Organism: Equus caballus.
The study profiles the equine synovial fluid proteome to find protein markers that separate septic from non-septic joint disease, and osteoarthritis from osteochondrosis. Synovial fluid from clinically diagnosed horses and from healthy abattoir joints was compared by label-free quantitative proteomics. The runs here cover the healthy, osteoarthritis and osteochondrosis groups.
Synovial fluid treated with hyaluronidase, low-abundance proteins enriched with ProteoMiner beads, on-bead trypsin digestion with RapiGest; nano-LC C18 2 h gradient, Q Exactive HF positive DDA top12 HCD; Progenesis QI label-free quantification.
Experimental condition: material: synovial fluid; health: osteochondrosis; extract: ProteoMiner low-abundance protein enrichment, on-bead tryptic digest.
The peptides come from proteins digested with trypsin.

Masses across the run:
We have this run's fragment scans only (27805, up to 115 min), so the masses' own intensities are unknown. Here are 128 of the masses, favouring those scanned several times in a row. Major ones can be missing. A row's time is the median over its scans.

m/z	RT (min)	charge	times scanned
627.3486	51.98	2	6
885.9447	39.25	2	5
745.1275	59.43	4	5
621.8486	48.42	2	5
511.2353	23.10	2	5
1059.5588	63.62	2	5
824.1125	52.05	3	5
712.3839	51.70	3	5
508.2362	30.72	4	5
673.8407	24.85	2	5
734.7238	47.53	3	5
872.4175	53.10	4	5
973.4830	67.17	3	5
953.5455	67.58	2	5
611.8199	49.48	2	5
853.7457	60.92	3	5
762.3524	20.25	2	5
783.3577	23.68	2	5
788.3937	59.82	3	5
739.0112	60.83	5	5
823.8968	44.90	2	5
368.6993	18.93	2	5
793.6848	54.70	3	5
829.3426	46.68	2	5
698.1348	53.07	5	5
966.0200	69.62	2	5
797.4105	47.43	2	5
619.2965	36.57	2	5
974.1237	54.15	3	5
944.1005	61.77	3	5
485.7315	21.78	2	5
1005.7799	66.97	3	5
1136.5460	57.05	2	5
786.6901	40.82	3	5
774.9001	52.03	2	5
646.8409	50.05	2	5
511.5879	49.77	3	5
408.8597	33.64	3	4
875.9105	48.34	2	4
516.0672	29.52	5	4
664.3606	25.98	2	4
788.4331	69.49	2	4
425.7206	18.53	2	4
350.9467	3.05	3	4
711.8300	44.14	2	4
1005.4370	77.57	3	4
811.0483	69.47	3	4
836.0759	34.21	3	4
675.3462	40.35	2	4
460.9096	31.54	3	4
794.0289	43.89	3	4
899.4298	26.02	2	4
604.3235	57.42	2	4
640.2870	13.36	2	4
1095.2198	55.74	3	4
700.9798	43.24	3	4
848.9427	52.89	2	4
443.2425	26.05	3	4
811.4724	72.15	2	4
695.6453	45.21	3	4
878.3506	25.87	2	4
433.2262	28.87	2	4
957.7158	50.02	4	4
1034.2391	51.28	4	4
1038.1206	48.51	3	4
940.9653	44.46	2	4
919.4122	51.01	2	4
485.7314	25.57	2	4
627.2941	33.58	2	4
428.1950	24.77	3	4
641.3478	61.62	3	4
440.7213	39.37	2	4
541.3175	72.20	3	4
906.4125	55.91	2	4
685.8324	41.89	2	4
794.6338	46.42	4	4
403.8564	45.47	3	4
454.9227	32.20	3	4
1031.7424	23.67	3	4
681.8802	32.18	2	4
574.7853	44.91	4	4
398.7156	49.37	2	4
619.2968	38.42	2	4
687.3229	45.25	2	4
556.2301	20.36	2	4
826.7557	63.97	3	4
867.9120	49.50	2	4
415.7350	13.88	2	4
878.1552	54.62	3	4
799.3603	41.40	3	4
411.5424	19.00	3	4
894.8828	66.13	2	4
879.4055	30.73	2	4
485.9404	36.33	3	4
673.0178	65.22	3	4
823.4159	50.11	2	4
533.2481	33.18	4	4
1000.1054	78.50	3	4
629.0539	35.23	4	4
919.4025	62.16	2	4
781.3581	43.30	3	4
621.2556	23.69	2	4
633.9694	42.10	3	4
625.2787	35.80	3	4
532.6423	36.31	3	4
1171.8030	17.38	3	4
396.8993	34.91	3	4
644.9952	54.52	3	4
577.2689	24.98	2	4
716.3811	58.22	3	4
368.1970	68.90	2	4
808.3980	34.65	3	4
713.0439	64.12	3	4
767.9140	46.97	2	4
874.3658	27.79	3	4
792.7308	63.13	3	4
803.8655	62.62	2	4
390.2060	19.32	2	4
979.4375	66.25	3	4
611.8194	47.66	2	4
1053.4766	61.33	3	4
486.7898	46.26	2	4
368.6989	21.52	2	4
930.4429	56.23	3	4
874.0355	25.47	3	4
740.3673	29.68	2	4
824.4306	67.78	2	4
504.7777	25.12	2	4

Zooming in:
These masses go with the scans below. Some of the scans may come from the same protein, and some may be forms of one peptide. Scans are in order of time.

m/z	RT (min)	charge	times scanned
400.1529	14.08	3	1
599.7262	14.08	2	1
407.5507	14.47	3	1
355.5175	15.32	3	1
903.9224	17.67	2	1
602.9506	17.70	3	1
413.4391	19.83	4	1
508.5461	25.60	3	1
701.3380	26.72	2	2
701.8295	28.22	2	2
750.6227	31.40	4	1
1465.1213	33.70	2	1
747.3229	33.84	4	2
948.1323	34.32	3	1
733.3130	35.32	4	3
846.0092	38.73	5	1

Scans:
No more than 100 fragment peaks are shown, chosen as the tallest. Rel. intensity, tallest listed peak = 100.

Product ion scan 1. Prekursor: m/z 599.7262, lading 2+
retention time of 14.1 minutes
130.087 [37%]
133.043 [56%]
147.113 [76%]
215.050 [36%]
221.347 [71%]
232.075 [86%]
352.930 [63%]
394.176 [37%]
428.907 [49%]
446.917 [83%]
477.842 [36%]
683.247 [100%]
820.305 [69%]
Peaks accounted for: 147.113 (y1 +K), 394.176 (y3 +SC[Carbamidomethyl]), 683.247 (y5 +C[Carbamidomethyl]E), 820.305 (y6 +H), 232.075 (b2 +AC[Carbamidomethyl]), 130.087 (y1-NH3), 133.043 (imm(C(cam)))
Leading candidate: AC[Carbamidomethyl]FHC[Carbamidomethyl]ESC[Carbamidomethyl]K
Match confidence: confident, 99%

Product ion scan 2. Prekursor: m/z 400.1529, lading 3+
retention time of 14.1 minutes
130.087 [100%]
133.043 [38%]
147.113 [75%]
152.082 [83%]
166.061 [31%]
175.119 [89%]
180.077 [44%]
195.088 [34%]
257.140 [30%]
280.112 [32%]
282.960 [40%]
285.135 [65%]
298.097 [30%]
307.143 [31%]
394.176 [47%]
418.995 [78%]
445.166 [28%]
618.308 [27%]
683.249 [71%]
Same neutral mass as scan 1, at another charge and at about the same time. The peaks in common include that scan's y1, y3 and y5.
Peaks accounted for: 147.113 (y1 +K), 307.143 (y2 +C[Carbamidomethyl]), 394.176 (y3 +S), 683.249 (y5 +C[Carbamidomethyl]E), 130.087 (y1-NH3), 445.166 (internal C[Carbamidomethyl]FH), 133.043 (imm(C(cam)))
Leading candidate: AC[Carbamidomethyl]FHC[Carbamidomethyl]ESC[Carbamidomethyl]K
Match confidence: confident, 99%

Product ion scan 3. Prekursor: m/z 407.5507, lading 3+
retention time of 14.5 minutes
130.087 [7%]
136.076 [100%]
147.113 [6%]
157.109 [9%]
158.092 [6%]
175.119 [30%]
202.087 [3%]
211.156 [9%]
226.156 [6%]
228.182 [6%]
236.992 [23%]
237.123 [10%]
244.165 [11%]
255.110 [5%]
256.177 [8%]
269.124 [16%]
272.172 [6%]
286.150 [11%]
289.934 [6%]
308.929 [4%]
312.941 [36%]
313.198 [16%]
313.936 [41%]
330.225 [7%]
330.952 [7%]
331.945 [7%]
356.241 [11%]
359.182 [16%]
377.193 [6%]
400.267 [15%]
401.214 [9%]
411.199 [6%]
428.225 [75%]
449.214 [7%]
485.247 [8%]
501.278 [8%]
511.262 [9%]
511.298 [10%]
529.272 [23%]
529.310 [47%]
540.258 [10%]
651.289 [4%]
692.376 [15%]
Peaks accounted for: 147.113 (y1 +K), 244.165 (y2 +P), 400.267 (y3 +R), 529.310 (y4 +E), 692.376 (y5 +Y), 256.177 (b2 +RV), 313.198 (b3 +G), 428.225 (b4 +D), 529.272 (b5 +T), 130.087 (y1-NH3), 226.156 (y2-H2O), 511.298 (y4-H2O), 511.262 (b5-H2O), 228.182 (a2), 501.278 (a5), 286.150 (internal ER), 449.214 (internal YER), 136.076 (imm(Y))
Leading candidate: RVGDTYERPK
Match confidence: confident, 99%

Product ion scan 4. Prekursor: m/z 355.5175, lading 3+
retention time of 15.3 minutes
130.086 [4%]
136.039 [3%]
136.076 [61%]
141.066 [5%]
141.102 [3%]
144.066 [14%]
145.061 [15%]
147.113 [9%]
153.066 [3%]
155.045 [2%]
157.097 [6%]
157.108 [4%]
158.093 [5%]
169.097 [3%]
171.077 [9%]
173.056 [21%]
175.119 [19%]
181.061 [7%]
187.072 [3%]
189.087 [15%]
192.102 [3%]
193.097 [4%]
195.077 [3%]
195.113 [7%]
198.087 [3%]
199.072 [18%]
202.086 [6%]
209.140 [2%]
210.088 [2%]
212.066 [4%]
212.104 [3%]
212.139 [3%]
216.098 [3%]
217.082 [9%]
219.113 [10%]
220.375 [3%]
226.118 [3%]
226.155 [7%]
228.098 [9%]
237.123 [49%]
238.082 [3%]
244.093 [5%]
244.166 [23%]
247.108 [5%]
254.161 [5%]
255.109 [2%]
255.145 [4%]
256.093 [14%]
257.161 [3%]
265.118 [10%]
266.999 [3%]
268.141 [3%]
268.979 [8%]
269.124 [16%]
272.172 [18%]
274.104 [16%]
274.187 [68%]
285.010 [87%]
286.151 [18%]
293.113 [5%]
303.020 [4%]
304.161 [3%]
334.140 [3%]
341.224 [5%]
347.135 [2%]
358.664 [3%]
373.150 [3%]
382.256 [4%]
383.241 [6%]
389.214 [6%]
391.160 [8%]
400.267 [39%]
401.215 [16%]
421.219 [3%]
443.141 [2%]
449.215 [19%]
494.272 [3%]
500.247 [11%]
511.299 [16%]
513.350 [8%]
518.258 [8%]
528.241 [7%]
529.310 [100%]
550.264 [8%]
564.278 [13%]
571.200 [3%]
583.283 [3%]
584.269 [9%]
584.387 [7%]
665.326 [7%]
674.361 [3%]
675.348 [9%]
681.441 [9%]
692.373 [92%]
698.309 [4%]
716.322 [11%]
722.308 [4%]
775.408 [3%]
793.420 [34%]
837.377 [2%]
Compared with scan 3, this peptide measures about 156.10 Da lighter. Recurring here: scan 3's y1, y2, y3, y4 and y5. Shifted by that mass: that scan's b3 to 157.097 (b2 here).
Peaks accounted for: 147.113 (y1 +K), 244.166 (y2 +P), 400.267 (y3 +R), 529.310 (y4 +E), 692.373 (y5 +Y), 793.420 (y6 +T), 157.097 (b2 +VG), 130.086 (y1-NH3), 226.155 (y2-H2O), 382.256 (y3-H2O), 383.241 (y3-NH3), 511.299 (y4-H2O), 674.361 (y5-H2O), 675.348 (y5-NH3), 775.408 (y6-H2O), 256.093 (internal GDT-H2O), 274.104 (internal GDT), 449.215 (internal YER), 550.264 (internal TYER), 136.076 (imm(Y))
Leading candidate: VGDTYERPK
Match confidence: confident, 99%

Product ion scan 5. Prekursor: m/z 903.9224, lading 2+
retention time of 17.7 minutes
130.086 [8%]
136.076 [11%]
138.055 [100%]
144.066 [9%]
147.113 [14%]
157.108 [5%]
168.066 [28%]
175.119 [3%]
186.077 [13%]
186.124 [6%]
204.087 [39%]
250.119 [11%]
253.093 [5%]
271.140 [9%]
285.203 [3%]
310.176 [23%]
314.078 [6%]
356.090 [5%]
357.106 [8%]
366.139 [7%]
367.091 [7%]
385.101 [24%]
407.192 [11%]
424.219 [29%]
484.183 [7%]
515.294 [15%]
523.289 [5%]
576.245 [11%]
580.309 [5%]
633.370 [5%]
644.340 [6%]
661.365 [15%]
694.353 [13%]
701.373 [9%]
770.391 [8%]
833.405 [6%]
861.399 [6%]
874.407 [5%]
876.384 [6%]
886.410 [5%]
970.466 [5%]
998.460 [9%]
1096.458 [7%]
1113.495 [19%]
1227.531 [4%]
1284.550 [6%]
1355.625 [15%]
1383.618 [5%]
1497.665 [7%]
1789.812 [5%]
Peaks accounted for: 147.113 (y1 +K), 310.176 (y2 +Y), 424.219 (y3 +N), 523.289 (y4 +V), 580.309 (y5 +G), 694.353 (y6 +N), 285.203 (b2 +RK), 515.294 (b4 +TE), 701.373 (b5 +W), 861.399 (b6 +C[Carbamidomethyl]), 998.460 (b7 +H), 1113.495 (b8 +D), 1227.531 (b9 +N), 1284.550 (b10 +G), 1383.618 (b11 +V), 1497.665 (b12 +N), 130.086 (y1-NH3), 407.192 (y3-NH3), 1096.458 (b8-NH3), 833.405 (a6), 970.466 (a7), 1355.625 (a11), 271.140 (internal NGV), 136.076 (imm(Y))
Leading candidate: RKTEWC[Carbamidomethyl]HDNGVNYK
Match confidence: confident, 99%

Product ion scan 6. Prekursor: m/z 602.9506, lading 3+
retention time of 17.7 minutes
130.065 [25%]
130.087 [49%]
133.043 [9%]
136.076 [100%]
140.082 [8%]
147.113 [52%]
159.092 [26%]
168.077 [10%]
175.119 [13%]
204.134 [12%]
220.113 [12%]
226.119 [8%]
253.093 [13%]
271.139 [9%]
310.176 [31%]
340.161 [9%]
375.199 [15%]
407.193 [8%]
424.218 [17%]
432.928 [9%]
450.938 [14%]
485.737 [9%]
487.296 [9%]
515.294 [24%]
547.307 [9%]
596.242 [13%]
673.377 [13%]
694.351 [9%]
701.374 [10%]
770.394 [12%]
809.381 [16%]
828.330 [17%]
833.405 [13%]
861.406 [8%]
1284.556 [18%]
Same neutral mass as scan 5, in a different charge state and at about the same time. Shared peaks include that scan's b4, b5, b6, b10, y1, y2, y3 and y6.
Peaks accounted for: 147.113 (y1 +K), 310.176 (y2 +Y), 424.218 (y3 +N), 694.351 (y6 +NGV), 809.381 (y7 +D), 515.294 (b4), 701.374 (b5 +W), 861.406 (b6 +C[Carbamidomethyl]), 1284.556 (b10), 130.087 (y1-NH3), 407.193 (y3-NH3), 487.296 (a4), 673.377 (a5), 833.405 (a6), 253.093 (internal HD), 271.139 (internal NGV), 133.043 (imm(C(cam))), 136.076 (imm(Y)), 159.092 (imm(W))
Leading candidate: RKTEWC[Carbamidomethyl]HDNGVNYK
Match confidence: confident, 99%

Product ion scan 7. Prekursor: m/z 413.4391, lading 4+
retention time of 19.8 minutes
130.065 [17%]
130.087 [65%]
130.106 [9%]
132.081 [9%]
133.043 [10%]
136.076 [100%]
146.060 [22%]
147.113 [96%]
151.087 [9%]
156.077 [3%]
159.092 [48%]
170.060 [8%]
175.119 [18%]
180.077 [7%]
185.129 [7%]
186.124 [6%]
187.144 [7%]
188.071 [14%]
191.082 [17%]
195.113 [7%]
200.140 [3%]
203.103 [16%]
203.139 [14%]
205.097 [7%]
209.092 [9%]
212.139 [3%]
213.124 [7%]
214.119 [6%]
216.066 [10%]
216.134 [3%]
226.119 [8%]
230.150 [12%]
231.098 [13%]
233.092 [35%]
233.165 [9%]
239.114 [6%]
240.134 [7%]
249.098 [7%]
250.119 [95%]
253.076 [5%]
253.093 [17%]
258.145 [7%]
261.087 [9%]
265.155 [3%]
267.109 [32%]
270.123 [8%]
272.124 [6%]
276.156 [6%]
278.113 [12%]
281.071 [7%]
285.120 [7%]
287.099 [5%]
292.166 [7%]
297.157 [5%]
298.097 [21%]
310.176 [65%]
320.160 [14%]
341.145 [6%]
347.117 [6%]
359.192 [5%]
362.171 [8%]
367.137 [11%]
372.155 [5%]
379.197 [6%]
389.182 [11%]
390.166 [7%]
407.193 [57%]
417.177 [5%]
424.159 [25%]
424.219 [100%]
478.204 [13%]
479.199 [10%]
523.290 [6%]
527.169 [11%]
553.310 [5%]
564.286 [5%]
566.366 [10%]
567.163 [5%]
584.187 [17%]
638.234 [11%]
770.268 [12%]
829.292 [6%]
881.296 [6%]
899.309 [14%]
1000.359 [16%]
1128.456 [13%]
Against scan 6, the neutral mass is about 156.10 Da lighter. The peaks in common include scan 6's y1, y2 and y3. Moved by the same mass: scan 6's b4 to 359.192 (b3 here), b10 to 1128.456 (b9 here).
Peaks accounted for: 147.113 (y1 +K), 310.176 (y2 +Y), 424.219 (y3 +N), 523.290 (y4 +V), 230.150 (b2 +KT), 359.192 (b3 +E), 479.199 (b7^2), 1128.456 (b9 +NG), 130.087 (y1-NH3), 292.166 (y2-H2O), 407.193 (y3-NH3), 212.139 (b2-H2O), 213.124 (b2-NH3), 186.124 (internal VN-CO), 203.103 (internal TE-CO), 214.119 (internal VN), 231.098 (internal TE), 250.119 (internal NY-CO), 253.093 (internal HD), 278.113 (internal NY), 287.099 (internal DNG), 298.097 (internal C[Carbamidomethyl]H), 347.117 (internal WC[Carbamidomethyl]), 367.137 (internal HDN), 417.177 (internal TEW), 424.159 (internal HDNG), 527.169 (internal C[Carbamidomethyl]HDN), 133.043 (imm(C(cam))), 136.076 (imm(Y)), 159.092 (imm(W))
Leading candidate: KTEWC[Carbamidomethyl]HDNGVNYK
Match confidence: confident, 99%

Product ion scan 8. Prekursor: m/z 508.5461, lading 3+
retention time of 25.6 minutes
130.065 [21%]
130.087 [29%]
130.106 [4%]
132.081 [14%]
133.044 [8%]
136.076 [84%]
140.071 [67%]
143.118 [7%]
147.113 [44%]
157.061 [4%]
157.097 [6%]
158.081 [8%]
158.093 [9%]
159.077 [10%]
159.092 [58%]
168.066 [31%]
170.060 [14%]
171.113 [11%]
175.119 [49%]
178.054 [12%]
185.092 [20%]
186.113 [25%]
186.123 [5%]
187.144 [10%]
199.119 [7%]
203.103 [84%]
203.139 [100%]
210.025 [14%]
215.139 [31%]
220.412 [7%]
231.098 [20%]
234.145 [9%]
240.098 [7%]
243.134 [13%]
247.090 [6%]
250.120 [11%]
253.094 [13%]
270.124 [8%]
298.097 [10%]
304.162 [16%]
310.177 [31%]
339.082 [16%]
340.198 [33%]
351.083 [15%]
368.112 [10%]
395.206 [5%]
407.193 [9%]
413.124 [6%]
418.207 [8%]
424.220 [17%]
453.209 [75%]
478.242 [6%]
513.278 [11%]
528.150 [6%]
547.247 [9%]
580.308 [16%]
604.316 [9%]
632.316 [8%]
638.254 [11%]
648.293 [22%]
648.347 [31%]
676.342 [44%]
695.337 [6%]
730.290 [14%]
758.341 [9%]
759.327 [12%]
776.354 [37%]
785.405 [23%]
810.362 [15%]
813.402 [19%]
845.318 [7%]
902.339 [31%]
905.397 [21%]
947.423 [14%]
Relative to scan 7, the neutral mass is about 127.11 Da lighter. The peaks in common include scan 7's y1, y2 and y3.
Peaks accounted for: 147.113 (y1 +K), 310.177 (y2 +Y), 424.220 (y3 +N), 580.308 (y5 +GV), 695.337 (y6 +N[Deamidated]), 810.362 (y7 +D), 947.423 (y8 +H), 231.098 (b2 +TE), 130.087 (y1-NH3), 407.193 (y3-NH3), 203.103 (a2), 413.124 (internal C[Carbamidomethyl]HD), 528.150 (internal C[Carbamidomethyl]HDN[Deamidated]), 133.044 (imm(C(cam))), 136.076 (imm(Y)), 159.092 (imm(W))
Leading candidate: TEWC[Carbamidomethyl]HDN[Deamidated]GVNYK
Match confidence: confident, 99%

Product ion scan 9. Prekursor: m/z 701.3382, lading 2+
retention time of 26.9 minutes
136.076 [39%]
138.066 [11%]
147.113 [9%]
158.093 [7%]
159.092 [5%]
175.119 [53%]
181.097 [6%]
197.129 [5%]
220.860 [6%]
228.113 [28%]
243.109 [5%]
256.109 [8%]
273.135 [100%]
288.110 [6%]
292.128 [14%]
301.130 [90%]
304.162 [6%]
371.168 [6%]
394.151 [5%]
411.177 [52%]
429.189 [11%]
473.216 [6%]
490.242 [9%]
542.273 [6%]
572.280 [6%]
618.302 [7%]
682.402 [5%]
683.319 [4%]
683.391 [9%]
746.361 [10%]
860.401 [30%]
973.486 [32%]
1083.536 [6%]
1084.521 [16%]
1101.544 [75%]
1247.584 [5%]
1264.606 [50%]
Peaks accounted for: 175.119 (y1 +R), 304.162 (y2 +E), 490.242 (y3 +W), 618.302 (y4 +Q), 746.361 (y5 +Q), 860.401 (y6 +N), 973.486 (y7 +I), 1101.544 (y8 +Q), 1264.606 (y9 +Y), 301.130 (b2 +HY), 429.189 (b3 +Q), 542.273 (b4 +I), 158.093 (y1-NH3), 473.216 (y3-NH3), 1083.536 (y8-H2O), 1084.521 (y8-NH3), 1247.584 (y9-NH3), 411.177 (b3-H2O), 273.135 (a2), 243.109 (internal NQ), 292.128 (internal YQ), 371.168 (internal NQQ), 136.076 (imm(Y)), 159.092 (imm(W))
Leading candidate: HYQINQQWER
Match confidence: confident, 99%

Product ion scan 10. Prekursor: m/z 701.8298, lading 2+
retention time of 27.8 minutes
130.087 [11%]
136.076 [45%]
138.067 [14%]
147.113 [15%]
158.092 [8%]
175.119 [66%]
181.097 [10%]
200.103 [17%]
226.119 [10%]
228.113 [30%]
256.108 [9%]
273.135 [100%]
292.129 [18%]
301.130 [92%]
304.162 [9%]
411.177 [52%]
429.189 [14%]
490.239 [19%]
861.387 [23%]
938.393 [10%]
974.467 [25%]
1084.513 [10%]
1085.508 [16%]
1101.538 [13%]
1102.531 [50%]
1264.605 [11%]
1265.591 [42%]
Peaks accounted for: 175.119 (y1 +R), 304.162 (y2 +E), 490.239 (y3 +W), 861.387 (y6 +NQQ[Deamidated]), 974.467 (y7 +I), 1102.531 (y8 +Q), 1265.591 (y9 +Y), 301.130 (b2 +HY), 429.189 (b3 +Q), 158.092 (y1-NH3), 1084.513 (y8-H2O), 1085.508 (y8-NH3), 411.177 (b3-H2O), 273.135 (a2), 292.129 (internal YQ), 136.076 (imm(Y))
Leading candidate: HYQINQQ[Deamidated]WER
Match confidence: doubtful, 35%
Other possibilities: HYQIN[Deamidated]QQWER (doubtful, 30%); HYQINQ[Deamidated]QWER (doubtful, 30%)
Positional isomers that this scan does not fully resolve.

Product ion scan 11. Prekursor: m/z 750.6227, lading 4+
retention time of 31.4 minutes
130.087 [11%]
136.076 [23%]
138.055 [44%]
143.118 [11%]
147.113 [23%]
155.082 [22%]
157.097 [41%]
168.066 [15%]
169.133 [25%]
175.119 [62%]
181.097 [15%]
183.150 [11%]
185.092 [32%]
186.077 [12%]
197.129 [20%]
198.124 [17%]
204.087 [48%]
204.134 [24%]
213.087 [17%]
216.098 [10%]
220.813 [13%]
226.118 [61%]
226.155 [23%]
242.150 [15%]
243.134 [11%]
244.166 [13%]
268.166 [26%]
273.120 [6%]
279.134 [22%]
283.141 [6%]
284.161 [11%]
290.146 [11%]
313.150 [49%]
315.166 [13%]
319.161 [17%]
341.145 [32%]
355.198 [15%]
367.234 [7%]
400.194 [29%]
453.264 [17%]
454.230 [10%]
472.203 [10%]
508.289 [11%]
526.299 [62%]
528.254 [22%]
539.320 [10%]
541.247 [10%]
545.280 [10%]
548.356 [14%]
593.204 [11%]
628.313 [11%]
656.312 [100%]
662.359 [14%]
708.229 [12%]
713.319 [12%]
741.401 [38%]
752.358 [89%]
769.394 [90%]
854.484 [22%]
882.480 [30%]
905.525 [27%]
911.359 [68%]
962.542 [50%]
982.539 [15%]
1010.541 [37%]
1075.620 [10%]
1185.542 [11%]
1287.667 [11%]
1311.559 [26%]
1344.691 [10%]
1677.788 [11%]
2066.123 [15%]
Peaks accounted for: 147.113 (y1 +K), 204.134 (y2 +G), 319.161 (y3 +N[Deamidated]), 911.359 (y8), 1311.559 (y12), 1677.788 (y16), 400.194 (b3 +RQD), 528.254 (b4 +Q), 656.312 (b5 +Q), 769.394 (b6 +I), 882.480 (b7 +I), 1010.541 (b8 +Q), 130.087 (y1-NH3), 628.313 (a5), 741.401 (a6), 854.484 (a7), 982.539 (a8), 268.166 (internal PVA), 273.120 (internal GQS), 284.161 (internal SPV), 313.150 (internal PQS), 355.198 (internal SPVA), 367.234 (internal PVAV), 593.204 (internal PGC[Carbamidomethyl]YD), 708.229 (internal PGC[Carbamidomethyl]YDN[Deamidated]), 136.076 (imm(Y))
Leading candidate: RQDQQIIQPQSPVAVGQSKPGC[Carbamidomethyl]YDN[Deamidated]GK
Match confidence: fairly confident, 90%

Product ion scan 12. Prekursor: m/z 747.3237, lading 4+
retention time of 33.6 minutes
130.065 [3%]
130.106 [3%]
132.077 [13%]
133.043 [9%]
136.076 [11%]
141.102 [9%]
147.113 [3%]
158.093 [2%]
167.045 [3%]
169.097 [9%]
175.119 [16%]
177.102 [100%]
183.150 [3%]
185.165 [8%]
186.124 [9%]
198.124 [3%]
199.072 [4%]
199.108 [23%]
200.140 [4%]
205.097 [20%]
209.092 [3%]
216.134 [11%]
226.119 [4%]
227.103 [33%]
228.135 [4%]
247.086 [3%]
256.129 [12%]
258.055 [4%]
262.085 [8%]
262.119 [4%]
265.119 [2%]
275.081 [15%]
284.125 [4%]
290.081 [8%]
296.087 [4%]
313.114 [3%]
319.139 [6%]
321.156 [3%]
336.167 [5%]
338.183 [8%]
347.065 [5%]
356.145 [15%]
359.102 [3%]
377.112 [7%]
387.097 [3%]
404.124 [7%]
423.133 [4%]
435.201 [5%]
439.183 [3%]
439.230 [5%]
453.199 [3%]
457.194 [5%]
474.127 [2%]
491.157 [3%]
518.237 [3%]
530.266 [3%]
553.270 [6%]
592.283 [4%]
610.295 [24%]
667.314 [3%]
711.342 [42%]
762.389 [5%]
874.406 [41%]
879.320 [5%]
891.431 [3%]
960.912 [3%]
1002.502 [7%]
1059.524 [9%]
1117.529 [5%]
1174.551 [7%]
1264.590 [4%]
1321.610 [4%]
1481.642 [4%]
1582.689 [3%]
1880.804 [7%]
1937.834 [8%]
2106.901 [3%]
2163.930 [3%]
Peaks accounted for: 175.119 (y1 +R), 338.183 (y2 +Y), 439.230 (y3 +T), 553.270 (y4 +N), 610.295 (y5 +G), 711.342 (y6 +T), 874.406 (y7 +Y), 1059.524 (y8 +K[Carbamidomethyl]), 530.266 (y8^2), 1174.551 (y9 +D), 1321.610 (y10 +F), 1481.642 (y11 +C[Carbamidomethyl]), 1582.689 (y12 +T), 1937.834 (y15 +PEE), 2163.930 (y17 +PE), 205.097 (b2 +GF), 319.139 (b3 +N), 158.093 (y1-NH3), 321.156 (y2-NH3), 592.283 (y5-H2O), 960.912 (y15-NH3^2), 177.102 (a2), 198.124 (internal SK-H2O), 199.108 (internal PE-CO), 209.092 (internal PE-H2O), 216.134 (internal SK), 227.103 (internal PE), 247.086 (internal NC[Carbamidomethyl]-CO), 262.085 (internal TC[Carbamidomethyl]), 262.119 (internal FN), 265.119 (internal YT), 275.081 (internal NC[Carbamidomethyl]), 290.081 (internal C[Carbamidomethyl]E), 356.145 (internal EPE), 359.102 (internal C[Carbamidomethyl]ES-H2O), 377.112 (internal C[Carbamidomethyl]ES), 404.124 (internal NC[Carbamidomethyl]E), 423.133 (internal C[Carbamidomethyl]FD), 453.199 (internal PEPE), 457.194 (internal PEET), 491.157 (internal NC[Carbamidomethyl]ES), 133.043 (imm(C(cam))), 136.076 (imm(Y))
Leading candidate: GFNC[Carbamidomethyl]ESKPEPEETC[Carbamidomethyl]FDK[Carbamidomethyl]YTGNTYR
Match confidence: fairly confident, 85%

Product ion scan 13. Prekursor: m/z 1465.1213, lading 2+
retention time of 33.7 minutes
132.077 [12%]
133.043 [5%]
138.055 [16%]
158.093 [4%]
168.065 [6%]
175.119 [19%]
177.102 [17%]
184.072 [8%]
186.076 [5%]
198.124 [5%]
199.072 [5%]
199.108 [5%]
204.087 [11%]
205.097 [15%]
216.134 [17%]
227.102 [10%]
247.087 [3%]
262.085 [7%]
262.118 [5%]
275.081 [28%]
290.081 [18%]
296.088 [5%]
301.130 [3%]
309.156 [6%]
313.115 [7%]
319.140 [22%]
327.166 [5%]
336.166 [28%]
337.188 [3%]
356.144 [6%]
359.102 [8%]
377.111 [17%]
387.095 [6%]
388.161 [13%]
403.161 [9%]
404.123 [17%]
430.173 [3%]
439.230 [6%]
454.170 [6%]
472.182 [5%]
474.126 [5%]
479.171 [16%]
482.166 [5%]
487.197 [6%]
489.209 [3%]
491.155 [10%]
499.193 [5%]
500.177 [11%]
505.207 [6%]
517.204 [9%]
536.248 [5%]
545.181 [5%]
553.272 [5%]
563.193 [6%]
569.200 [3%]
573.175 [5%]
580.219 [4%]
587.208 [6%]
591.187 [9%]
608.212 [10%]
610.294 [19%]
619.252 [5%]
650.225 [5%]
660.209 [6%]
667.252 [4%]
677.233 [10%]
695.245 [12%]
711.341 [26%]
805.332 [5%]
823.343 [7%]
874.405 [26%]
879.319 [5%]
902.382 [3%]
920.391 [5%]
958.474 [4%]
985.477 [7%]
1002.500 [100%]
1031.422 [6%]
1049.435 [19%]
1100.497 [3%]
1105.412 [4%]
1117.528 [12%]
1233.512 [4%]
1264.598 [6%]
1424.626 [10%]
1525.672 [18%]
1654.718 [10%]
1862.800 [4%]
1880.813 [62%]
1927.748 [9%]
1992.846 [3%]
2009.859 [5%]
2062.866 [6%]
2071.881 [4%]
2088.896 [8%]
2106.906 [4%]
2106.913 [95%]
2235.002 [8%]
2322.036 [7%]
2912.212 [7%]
Against scan 12, this peptide measures about 57.04 Da lighter. The peaks in common include scan 12's b2, b3, y1, y3, y4, y5, y6 and y7. Shifted by that mass: that scan's y8 to 1002.500, y9 to 1117.528, y10 to 1264.598, y11 to 1424.626, y12 to 1525.672.
Peaks accounted for: 175.119 (y1 +R), 439.230 (y3 +TY), 553.272 (y4 +N), 610.294 (y5 +G), 711.341 (y6 +T), 874.405 (y7 +Y), 1002.500 (y8 +K), 1117.528 (y9 +D), 1264.598 (y10 +F), 1424.626 (y11 +C[Carbamidomethyl]), 1525.672 (y12 +T), 1654.718 (y13 +E), 1880.813 (y15 +PE), 2009.859 (y16 +E), 2106.906 (y17 +P), 2235.002 (y18 +K), 2322.036 (y19 +S), 205.097 (b2 +GF), 319.140 (b3 +N), 479.171 (b4 +C[Carbamidomethyl]), 608.212 (b5 +E), 695.245 (b6 +S), 823.343 (b7 +K), 920.391 (b8 +P), 1049.435 (b9 +E), 1927.748 (b16), 158.093 (y1-NH3), 536.248 (y4-NH3), 985.477 (y8-NH3), 1100.497 (y9-NH3), 1862.800 (y15-H2O), 2088.896 (y17-H2O), 301.130 (b3-H2O), 591.187 (b5-NH3), 677.233 (b6-H2O), 805.332 (b7-H2O), 902.382 (b8-H2O), 1031.422 (b9-H2O), 177.102 (a2), 580.219 (a5), 667.252 (a6), 198.124 (internal SK-H2O), 199.108 (internal PE-CO), 216.134 (internal SK), 227.102 (internal PE), 247.087 (internal NC[Carbamidomethyl]-CO), 262.085 (internal TC[Carbamidomethyl]), 262.118 (internal FN), 275.081 (internal NC[Carbamidomethyl]), 290.081 (internal C[Carbamidomethyl]E), 356.144 (internal EPE), 359.102 (internal C[Carbamidomethyl]ES-H2O), 377.111 (internal C[Carbamidomethyl]ES), 404.123 (internal NC[Carbamidomethyl]E), 491.155 (internal NC[Carbamidomethyl]ES), 505.207 (internal C[Carbamidomethyl]ESK), 133.043 (imm(C(cam)))
Leading candidate: GFNC[Carbamidomethyl]ESKPEPEETC[Carbamidomethyl]FDKYTGNTYR
Match confidence: confident, 99%

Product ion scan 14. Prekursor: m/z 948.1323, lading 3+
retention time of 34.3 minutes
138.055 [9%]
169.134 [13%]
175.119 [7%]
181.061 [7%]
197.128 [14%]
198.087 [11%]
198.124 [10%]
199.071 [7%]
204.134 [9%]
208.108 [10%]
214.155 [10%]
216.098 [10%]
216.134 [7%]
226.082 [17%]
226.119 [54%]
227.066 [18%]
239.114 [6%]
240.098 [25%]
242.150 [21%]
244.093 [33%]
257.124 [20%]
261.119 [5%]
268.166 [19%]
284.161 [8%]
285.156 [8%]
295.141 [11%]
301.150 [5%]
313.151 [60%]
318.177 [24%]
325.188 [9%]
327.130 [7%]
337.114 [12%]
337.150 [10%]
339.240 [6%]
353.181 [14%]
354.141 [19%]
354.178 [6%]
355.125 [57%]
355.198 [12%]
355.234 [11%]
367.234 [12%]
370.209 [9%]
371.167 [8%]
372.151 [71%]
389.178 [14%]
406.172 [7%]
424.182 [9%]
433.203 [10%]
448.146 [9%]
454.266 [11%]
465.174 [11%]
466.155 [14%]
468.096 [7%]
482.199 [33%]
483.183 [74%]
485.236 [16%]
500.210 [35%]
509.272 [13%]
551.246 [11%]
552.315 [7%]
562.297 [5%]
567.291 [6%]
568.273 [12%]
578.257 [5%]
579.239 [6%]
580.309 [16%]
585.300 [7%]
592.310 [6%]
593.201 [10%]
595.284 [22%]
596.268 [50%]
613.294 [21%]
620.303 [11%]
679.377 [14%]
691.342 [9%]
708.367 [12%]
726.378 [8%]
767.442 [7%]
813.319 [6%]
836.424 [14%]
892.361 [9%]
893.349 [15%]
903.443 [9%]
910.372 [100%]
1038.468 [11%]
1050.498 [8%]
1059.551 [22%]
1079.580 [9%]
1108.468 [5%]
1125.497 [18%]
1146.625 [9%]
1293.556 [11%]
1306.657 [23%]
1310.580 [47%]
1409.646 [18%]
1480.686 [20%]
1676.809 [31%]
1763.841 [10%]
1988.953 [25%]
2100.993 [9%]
Peaks accounted for: 204.134 (y2 +GK), 318.177 (y3 +N), 433.203 (y4 +D), 596.268 (y5 +Y), 813.319 (y7 +GC[Carbamidomethyl]), 910.372 (y8 +P), 1038.468 (y9 +K), 1125.497 (y10 +S), 1310.580 (y12 +GQ), 1409.646 (y13 +V), 1480.686 (y14 +A), 1676.809 (y16 +PV), 1763.841 (y17 +S), 1988.953 (y19 +PQ), 244.093 (b2 +QD), 372.151 (b3 +Q), 500.210 (b4 +Q), 613.294 (b5 +I), 726.378 (b6 +I), 301.150 (y3-NH3), 578.257 (y5-H2O), 579.239 (y5-NH3), 892.361 (y8-H2O), 893.349 (y8-NH3), 1108.468 (y10-NH3), 1293.556 (y12-NH3), 1050.498 (y20-NH3^2), 226.082 (b2-H2O), 227.066 (b2-NH3), 354.141 (b3-H2O), 355.125 (b3-NH3), 482.199 (b4-H2O), 483.183 (b4-NH3), 595.284 (b5-H2O), 708.367 (b6-H2O), 836.424 (b7-H2O), 216.098 (a2), 585.300 (a5), 169.134 (internal PV-CO), 197.128 (internal PV), 198.124 (internal QP-CO), 214.155 (internal QI-CO), 216.134 (internal SK), 226.119 (internal QP), 242.150 (internal QI), 257.124 (internal QQ), 268.166 (internal PVA), 284.161 (internal SPV), 285.156 (internal VGQ), 295.141 (internal PQS-H2O), 313.151 (internal PQS), 354.178 (internal QPQ), 355.198 (internal SPVA), 355.234 (internal QII), 367.234 (internal PVAV), 370.209 (internal QQI), 485.236 (internal DQQI), 509.272 (internal PQSPV), 552.315 (internal PVAVGQ), 580.309 (internal PQSPVA), 593.201 (internal PGC[Carbamidomethyl]YD)
Leading candidate: QDQQIIQPQSPVAVGQSKPGC[Carbamidomethyl]YDNGK
Match confidence: confident, 99%

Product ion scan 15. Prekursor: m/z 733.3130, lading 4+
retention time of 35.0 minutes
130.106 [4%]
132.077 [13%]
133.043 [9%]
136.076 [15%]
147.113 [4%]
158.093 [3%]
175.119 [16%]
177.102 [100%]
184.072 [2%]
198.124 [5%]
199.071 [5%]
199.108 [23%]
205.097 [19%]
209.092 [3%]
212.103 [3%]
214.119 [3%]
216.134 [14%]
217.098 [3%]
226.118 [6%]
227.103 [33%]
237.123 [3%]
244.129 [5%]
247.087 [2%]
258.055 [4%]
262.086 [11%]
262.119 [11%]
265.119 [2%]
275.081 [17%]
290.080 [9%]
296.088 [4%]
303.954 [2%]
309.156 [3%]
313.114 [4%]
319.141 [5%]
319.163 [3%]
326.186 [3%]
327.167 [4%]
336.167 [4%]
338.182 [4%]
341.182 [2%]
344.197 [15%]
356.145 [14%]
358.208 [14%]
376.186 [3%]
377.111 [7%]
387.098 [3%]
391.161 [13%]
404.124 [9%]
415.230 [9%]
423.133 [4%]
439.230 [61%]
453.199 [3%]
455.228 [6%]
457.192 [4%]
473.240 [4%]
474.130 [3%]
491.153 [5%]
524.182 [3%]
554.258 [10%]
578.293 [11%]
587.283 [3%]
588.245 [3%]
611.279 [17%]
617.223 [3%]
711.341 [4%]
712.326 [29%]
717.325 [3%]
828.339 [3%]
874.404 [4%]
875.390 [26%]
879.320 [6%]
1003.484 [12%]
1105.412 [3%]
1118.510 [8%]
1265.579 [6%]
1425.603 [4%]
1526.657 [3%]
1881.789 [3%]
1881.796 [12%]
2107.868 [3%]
Relative to scan 13, the neutral mass is about 0.99 Da heavier. Shared peaks include scan 13's b2, b3, y1 and y3. Moved by the same mass: that scan's y4 to 554.258, y5 to 611.279, y6 to 712.326, y7 to 875.390, y8 to 1003.484.
Peaks accounted for: 175.119 (y1 +R), 338.182 (y2 +Y), 439.230 (y3 +T), 554.258 (y4 +N[Deamidated]), 611.279 (y5 +G), 712.326 (y6 +T), 875.390 (y7 +Y), 1003.484 (y8 +K), 1118.510 (y9 +D), 1265.579 (y10 +F), 1425.603 (y11 +C[Carbamidomethyl]), 1526.657 (y12 +T), 1881.796 (y15 +PEE), 205.097 (b2 +GF), 319.141 (b3 +N), 158.093 (y1-NH3), 177.102 (a2), 198.124 (internal SK-H2O), 199.108 (internal PE-CO), 209.092 (internal PE-H2O), 216.134 (internal SK), 227.103 (internal PE), 237.123 (internal YT-CO), 244.129 (internal DK), 247.087 (internal NC[Carbamidomethyl]-CO), 262.086 (internal TC[Carbamidomethyl]), 262.119 (internal FN), 265.119 (internal YT), 275.081 (internal NC[Carbamidomethyl]), 290.080 (internal C[Carbamidomethyl]E), 356.145 (internal EPE), 377.111 (internal C[Carbamidomethyl]ES), 404.124 (internal NC[Carbamidomethyl]E), 423.133 (internal C[Carbamidomethyl]FD), 453.199 (internal PEPE), 457.192 (internal PEET), 491.153 (internal NC[Carbamidomethyl]ES), 524.182 (internal TC[Carbamidomethyl]FD), 617.223 (internal PEETC[Carbamidomethyl]), 133.043 (imm(C(cam))), 136.076 (imm(Y))
Leading candidate: GFNC[Carbamidomethyl]ESKPEPEETC[Carbamidomethyl]FDKYTGN[Deamidated]TYR
Match confidence: confident, 99%

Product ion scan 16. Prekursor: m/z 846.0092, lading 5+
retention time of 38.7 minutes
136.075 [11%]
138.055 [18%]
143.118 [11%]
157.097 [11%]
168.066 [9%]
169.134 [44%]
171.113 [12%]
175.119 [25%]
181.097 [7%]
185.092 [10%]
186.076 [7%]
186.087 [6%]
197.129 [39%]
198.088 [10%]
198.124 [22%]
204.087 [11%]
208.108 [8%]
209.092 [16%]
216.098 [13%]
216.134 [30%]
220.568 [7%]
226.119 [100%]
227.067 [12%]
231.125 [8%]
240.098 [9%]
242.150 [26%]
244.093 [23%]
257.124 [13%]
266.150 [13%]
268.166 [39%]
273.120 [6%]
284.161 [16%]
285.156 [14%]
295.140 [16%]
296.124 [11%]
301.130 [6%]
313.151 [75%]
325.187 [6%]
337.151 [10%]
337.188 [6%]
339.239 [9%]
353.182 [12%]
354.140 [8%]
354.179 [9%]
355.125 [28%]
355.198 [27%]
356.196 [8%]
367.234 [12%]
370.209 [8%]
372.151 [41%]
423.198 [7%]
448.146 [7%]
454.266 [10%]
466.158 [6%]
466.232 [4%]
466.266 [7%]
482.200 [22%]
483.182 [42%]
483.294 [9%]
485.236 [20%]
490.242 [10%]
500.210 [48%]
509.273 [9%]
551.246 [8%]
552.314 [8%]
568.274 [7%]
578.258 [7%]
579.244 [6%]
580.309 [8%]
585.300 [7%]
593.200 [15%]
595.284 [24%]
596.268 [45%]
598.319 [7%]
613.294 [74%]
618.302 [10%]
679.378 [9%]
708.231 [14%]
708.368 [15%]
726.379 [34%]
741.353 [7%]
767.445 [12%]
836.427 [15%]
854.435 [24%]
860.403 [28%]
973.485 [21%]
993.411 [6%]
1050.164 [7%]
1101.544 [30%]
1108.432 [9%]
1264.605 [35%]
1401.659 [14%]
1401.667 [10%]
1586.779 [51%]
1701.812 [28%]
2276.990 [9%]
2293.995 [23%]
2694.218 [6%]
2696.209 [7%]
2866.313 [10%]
Against scan 14, the neutral mass is about 1383.63 Da heavier. Shared peaks include scan 14's b2, b3, b4, b5 and b6. Shifted by that mass: scan 14's y3 to 1701.812 (y13 here), y8 to 2293.995 (y18 here), y12 to 2694.218 (y22 here).
Peaks accounted for: 175.119 (y1 +R), 490.242 (y3 +WE), 618.302 (y4 +Q), 860.403 (y6 +NQ), 973.485 (y7 +I), 1101.544 (y8 +Q), 1264.605 (y9 +Y), 1401.667 (y10 +H), 1586.779 (y12 +GK), 1701.812 (y13 +N[Deamidated]), 2293.995 (y18), 2694.218 (y22), 244.093 (b2 +QD), 372.151 (b3 +Q), 500.210 (b4 +Q), 613.294 (b5 +I), 726.379 (b6 +I), 854.435 (b7 +Q), 2276.990 (y18-NH3), 227.067 (b2-NH3), 354.140 (b3-H2O), 355.125 (b3-NH3), 482.200 (b4-H2O), 483.182 (b4-NH3), 595.284 (b5-H2O), 596.268 (b5-NH3), 708.368 (b6-H2O), 836.427 (b7-H2O), 216.098 (a2), 585.300 (a5), 143.118 (internal VA-CO), 157.097 (internal VG), 169.134 (internal PV-CO), 171.113 (internal VA), 185.092 (internal SP), 186.087 (internal GQ), 197.129 (internal PV), 198.124 (internal QP-CO), 216.134 (internal SK), 226.119 (internal QP), 242.150 (internal QI), 257.124 (internal QQ), 266.150 (internal SPV-H2O), 268.166 (internal PVA), 273.120 (internal GQS), 284.161 (internal SPV), 285.156 (internal VGQ), 295.140 (internal PQS-H2O), 301.130 (internal HY), 313.151 (internal PQS), 354.179 (internal QPQ), 355.198 (internal SPVA), 356.196 (internal QIN), 367.234 (internal PVAV), 370.209 (internal QQI), 483.294 (internal QQII), 485.236 (internal DQQI), 509.273 (internal PQSPV), 552.314 (internal PVAVGQ), 580.309 (internal PQSPVA), 593.200 (internal PGC[Carbamidomethyl]YD), 708.231 (internal PGC[Carbamidomethyl]YDN[Deamidated]), 136.075 (imm(Y))
Leading candidate: QDQQIIQPQSPVAVGQSKPGC[Carbamidomethyl]YDN[Deamidated]GKHYQINQQWER
Match confidence: confident, 98%

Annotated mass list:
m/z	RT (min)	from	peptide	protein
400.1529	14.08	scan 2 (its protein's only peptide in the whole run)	AC[Carbamidomethyl]FHC[Carbamidomethyl]ESC[Carbamidomethyl]K	LASP1 (rests on one peptide)
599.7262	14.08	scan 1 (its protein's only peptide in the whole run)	AC[Carbamidomethyl]FHC[Carbamidomethyl]ESC[Carbamidomethyl]K	LASP1 (rests on one peptide)
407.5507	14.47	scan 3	RVGDTYERPK	FN1
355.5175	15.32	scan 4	VGDTYERPK	FN1
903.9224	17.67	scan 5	RKTEWC[Carbamidomethyl]HDNGVNYK	a variant or close relative of FN1
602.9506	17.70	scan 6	RKTEWC[Carbamidomethyl]HDNGVNYK	a variant or close relative of FN1
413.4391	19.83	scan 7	KTEWC[Carbamidomethyl]HDNGVNYK	a variant or close relative of FN1
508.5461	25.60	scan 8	TEWC[Carbamidomethyl]HDN[Deamidated]GVNYK	a variant or close relative of FN1
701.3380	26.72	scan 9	HYQINQQWER	FN1
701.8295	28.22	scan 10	HYQINQQ[Deamidated]WER (site uncertain)	FN1
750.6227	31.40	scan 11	RQDQQIIQPQSPVAVGQSKPGC[Carbamidomethyl]YDN[Deamidated]GK	FN1
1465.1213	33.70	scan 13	GFNC[Carbamidomethyl]ESKPEPEETC[Carbamidomethyl]FDKYTGNTYR	FN1
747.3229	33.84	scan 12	GFNC[Carbamidomethyl]ESKPEPEETC[Carbamidomethyl]FDK[Carbamidomethyl]YTGNTYR	FN1
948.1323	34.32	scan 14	QDQQIIQPQSPVAVGQSKPGC[Carbamidomethyl]YDNGK	FN1
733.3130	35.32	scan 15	GFNC[Carbamidomethyl]ESKPEPEETC[Carbamidomethyl]FDKYTGN[Deamidated]TYR	FN1
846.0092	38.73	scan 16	QDQQIIQPQSPVAVGQSKPGC[Carbamidomethyl]YDN[Deamidated]GKHYQINQQWER	FN1

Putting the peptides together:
- Scans 3, 4, 5, 6, 7, 8, 9, 10, 11, 12, 13, 14, 15 and 16: 10 peptides of Fibronectin (FN1, Q28377) or of its close relatives.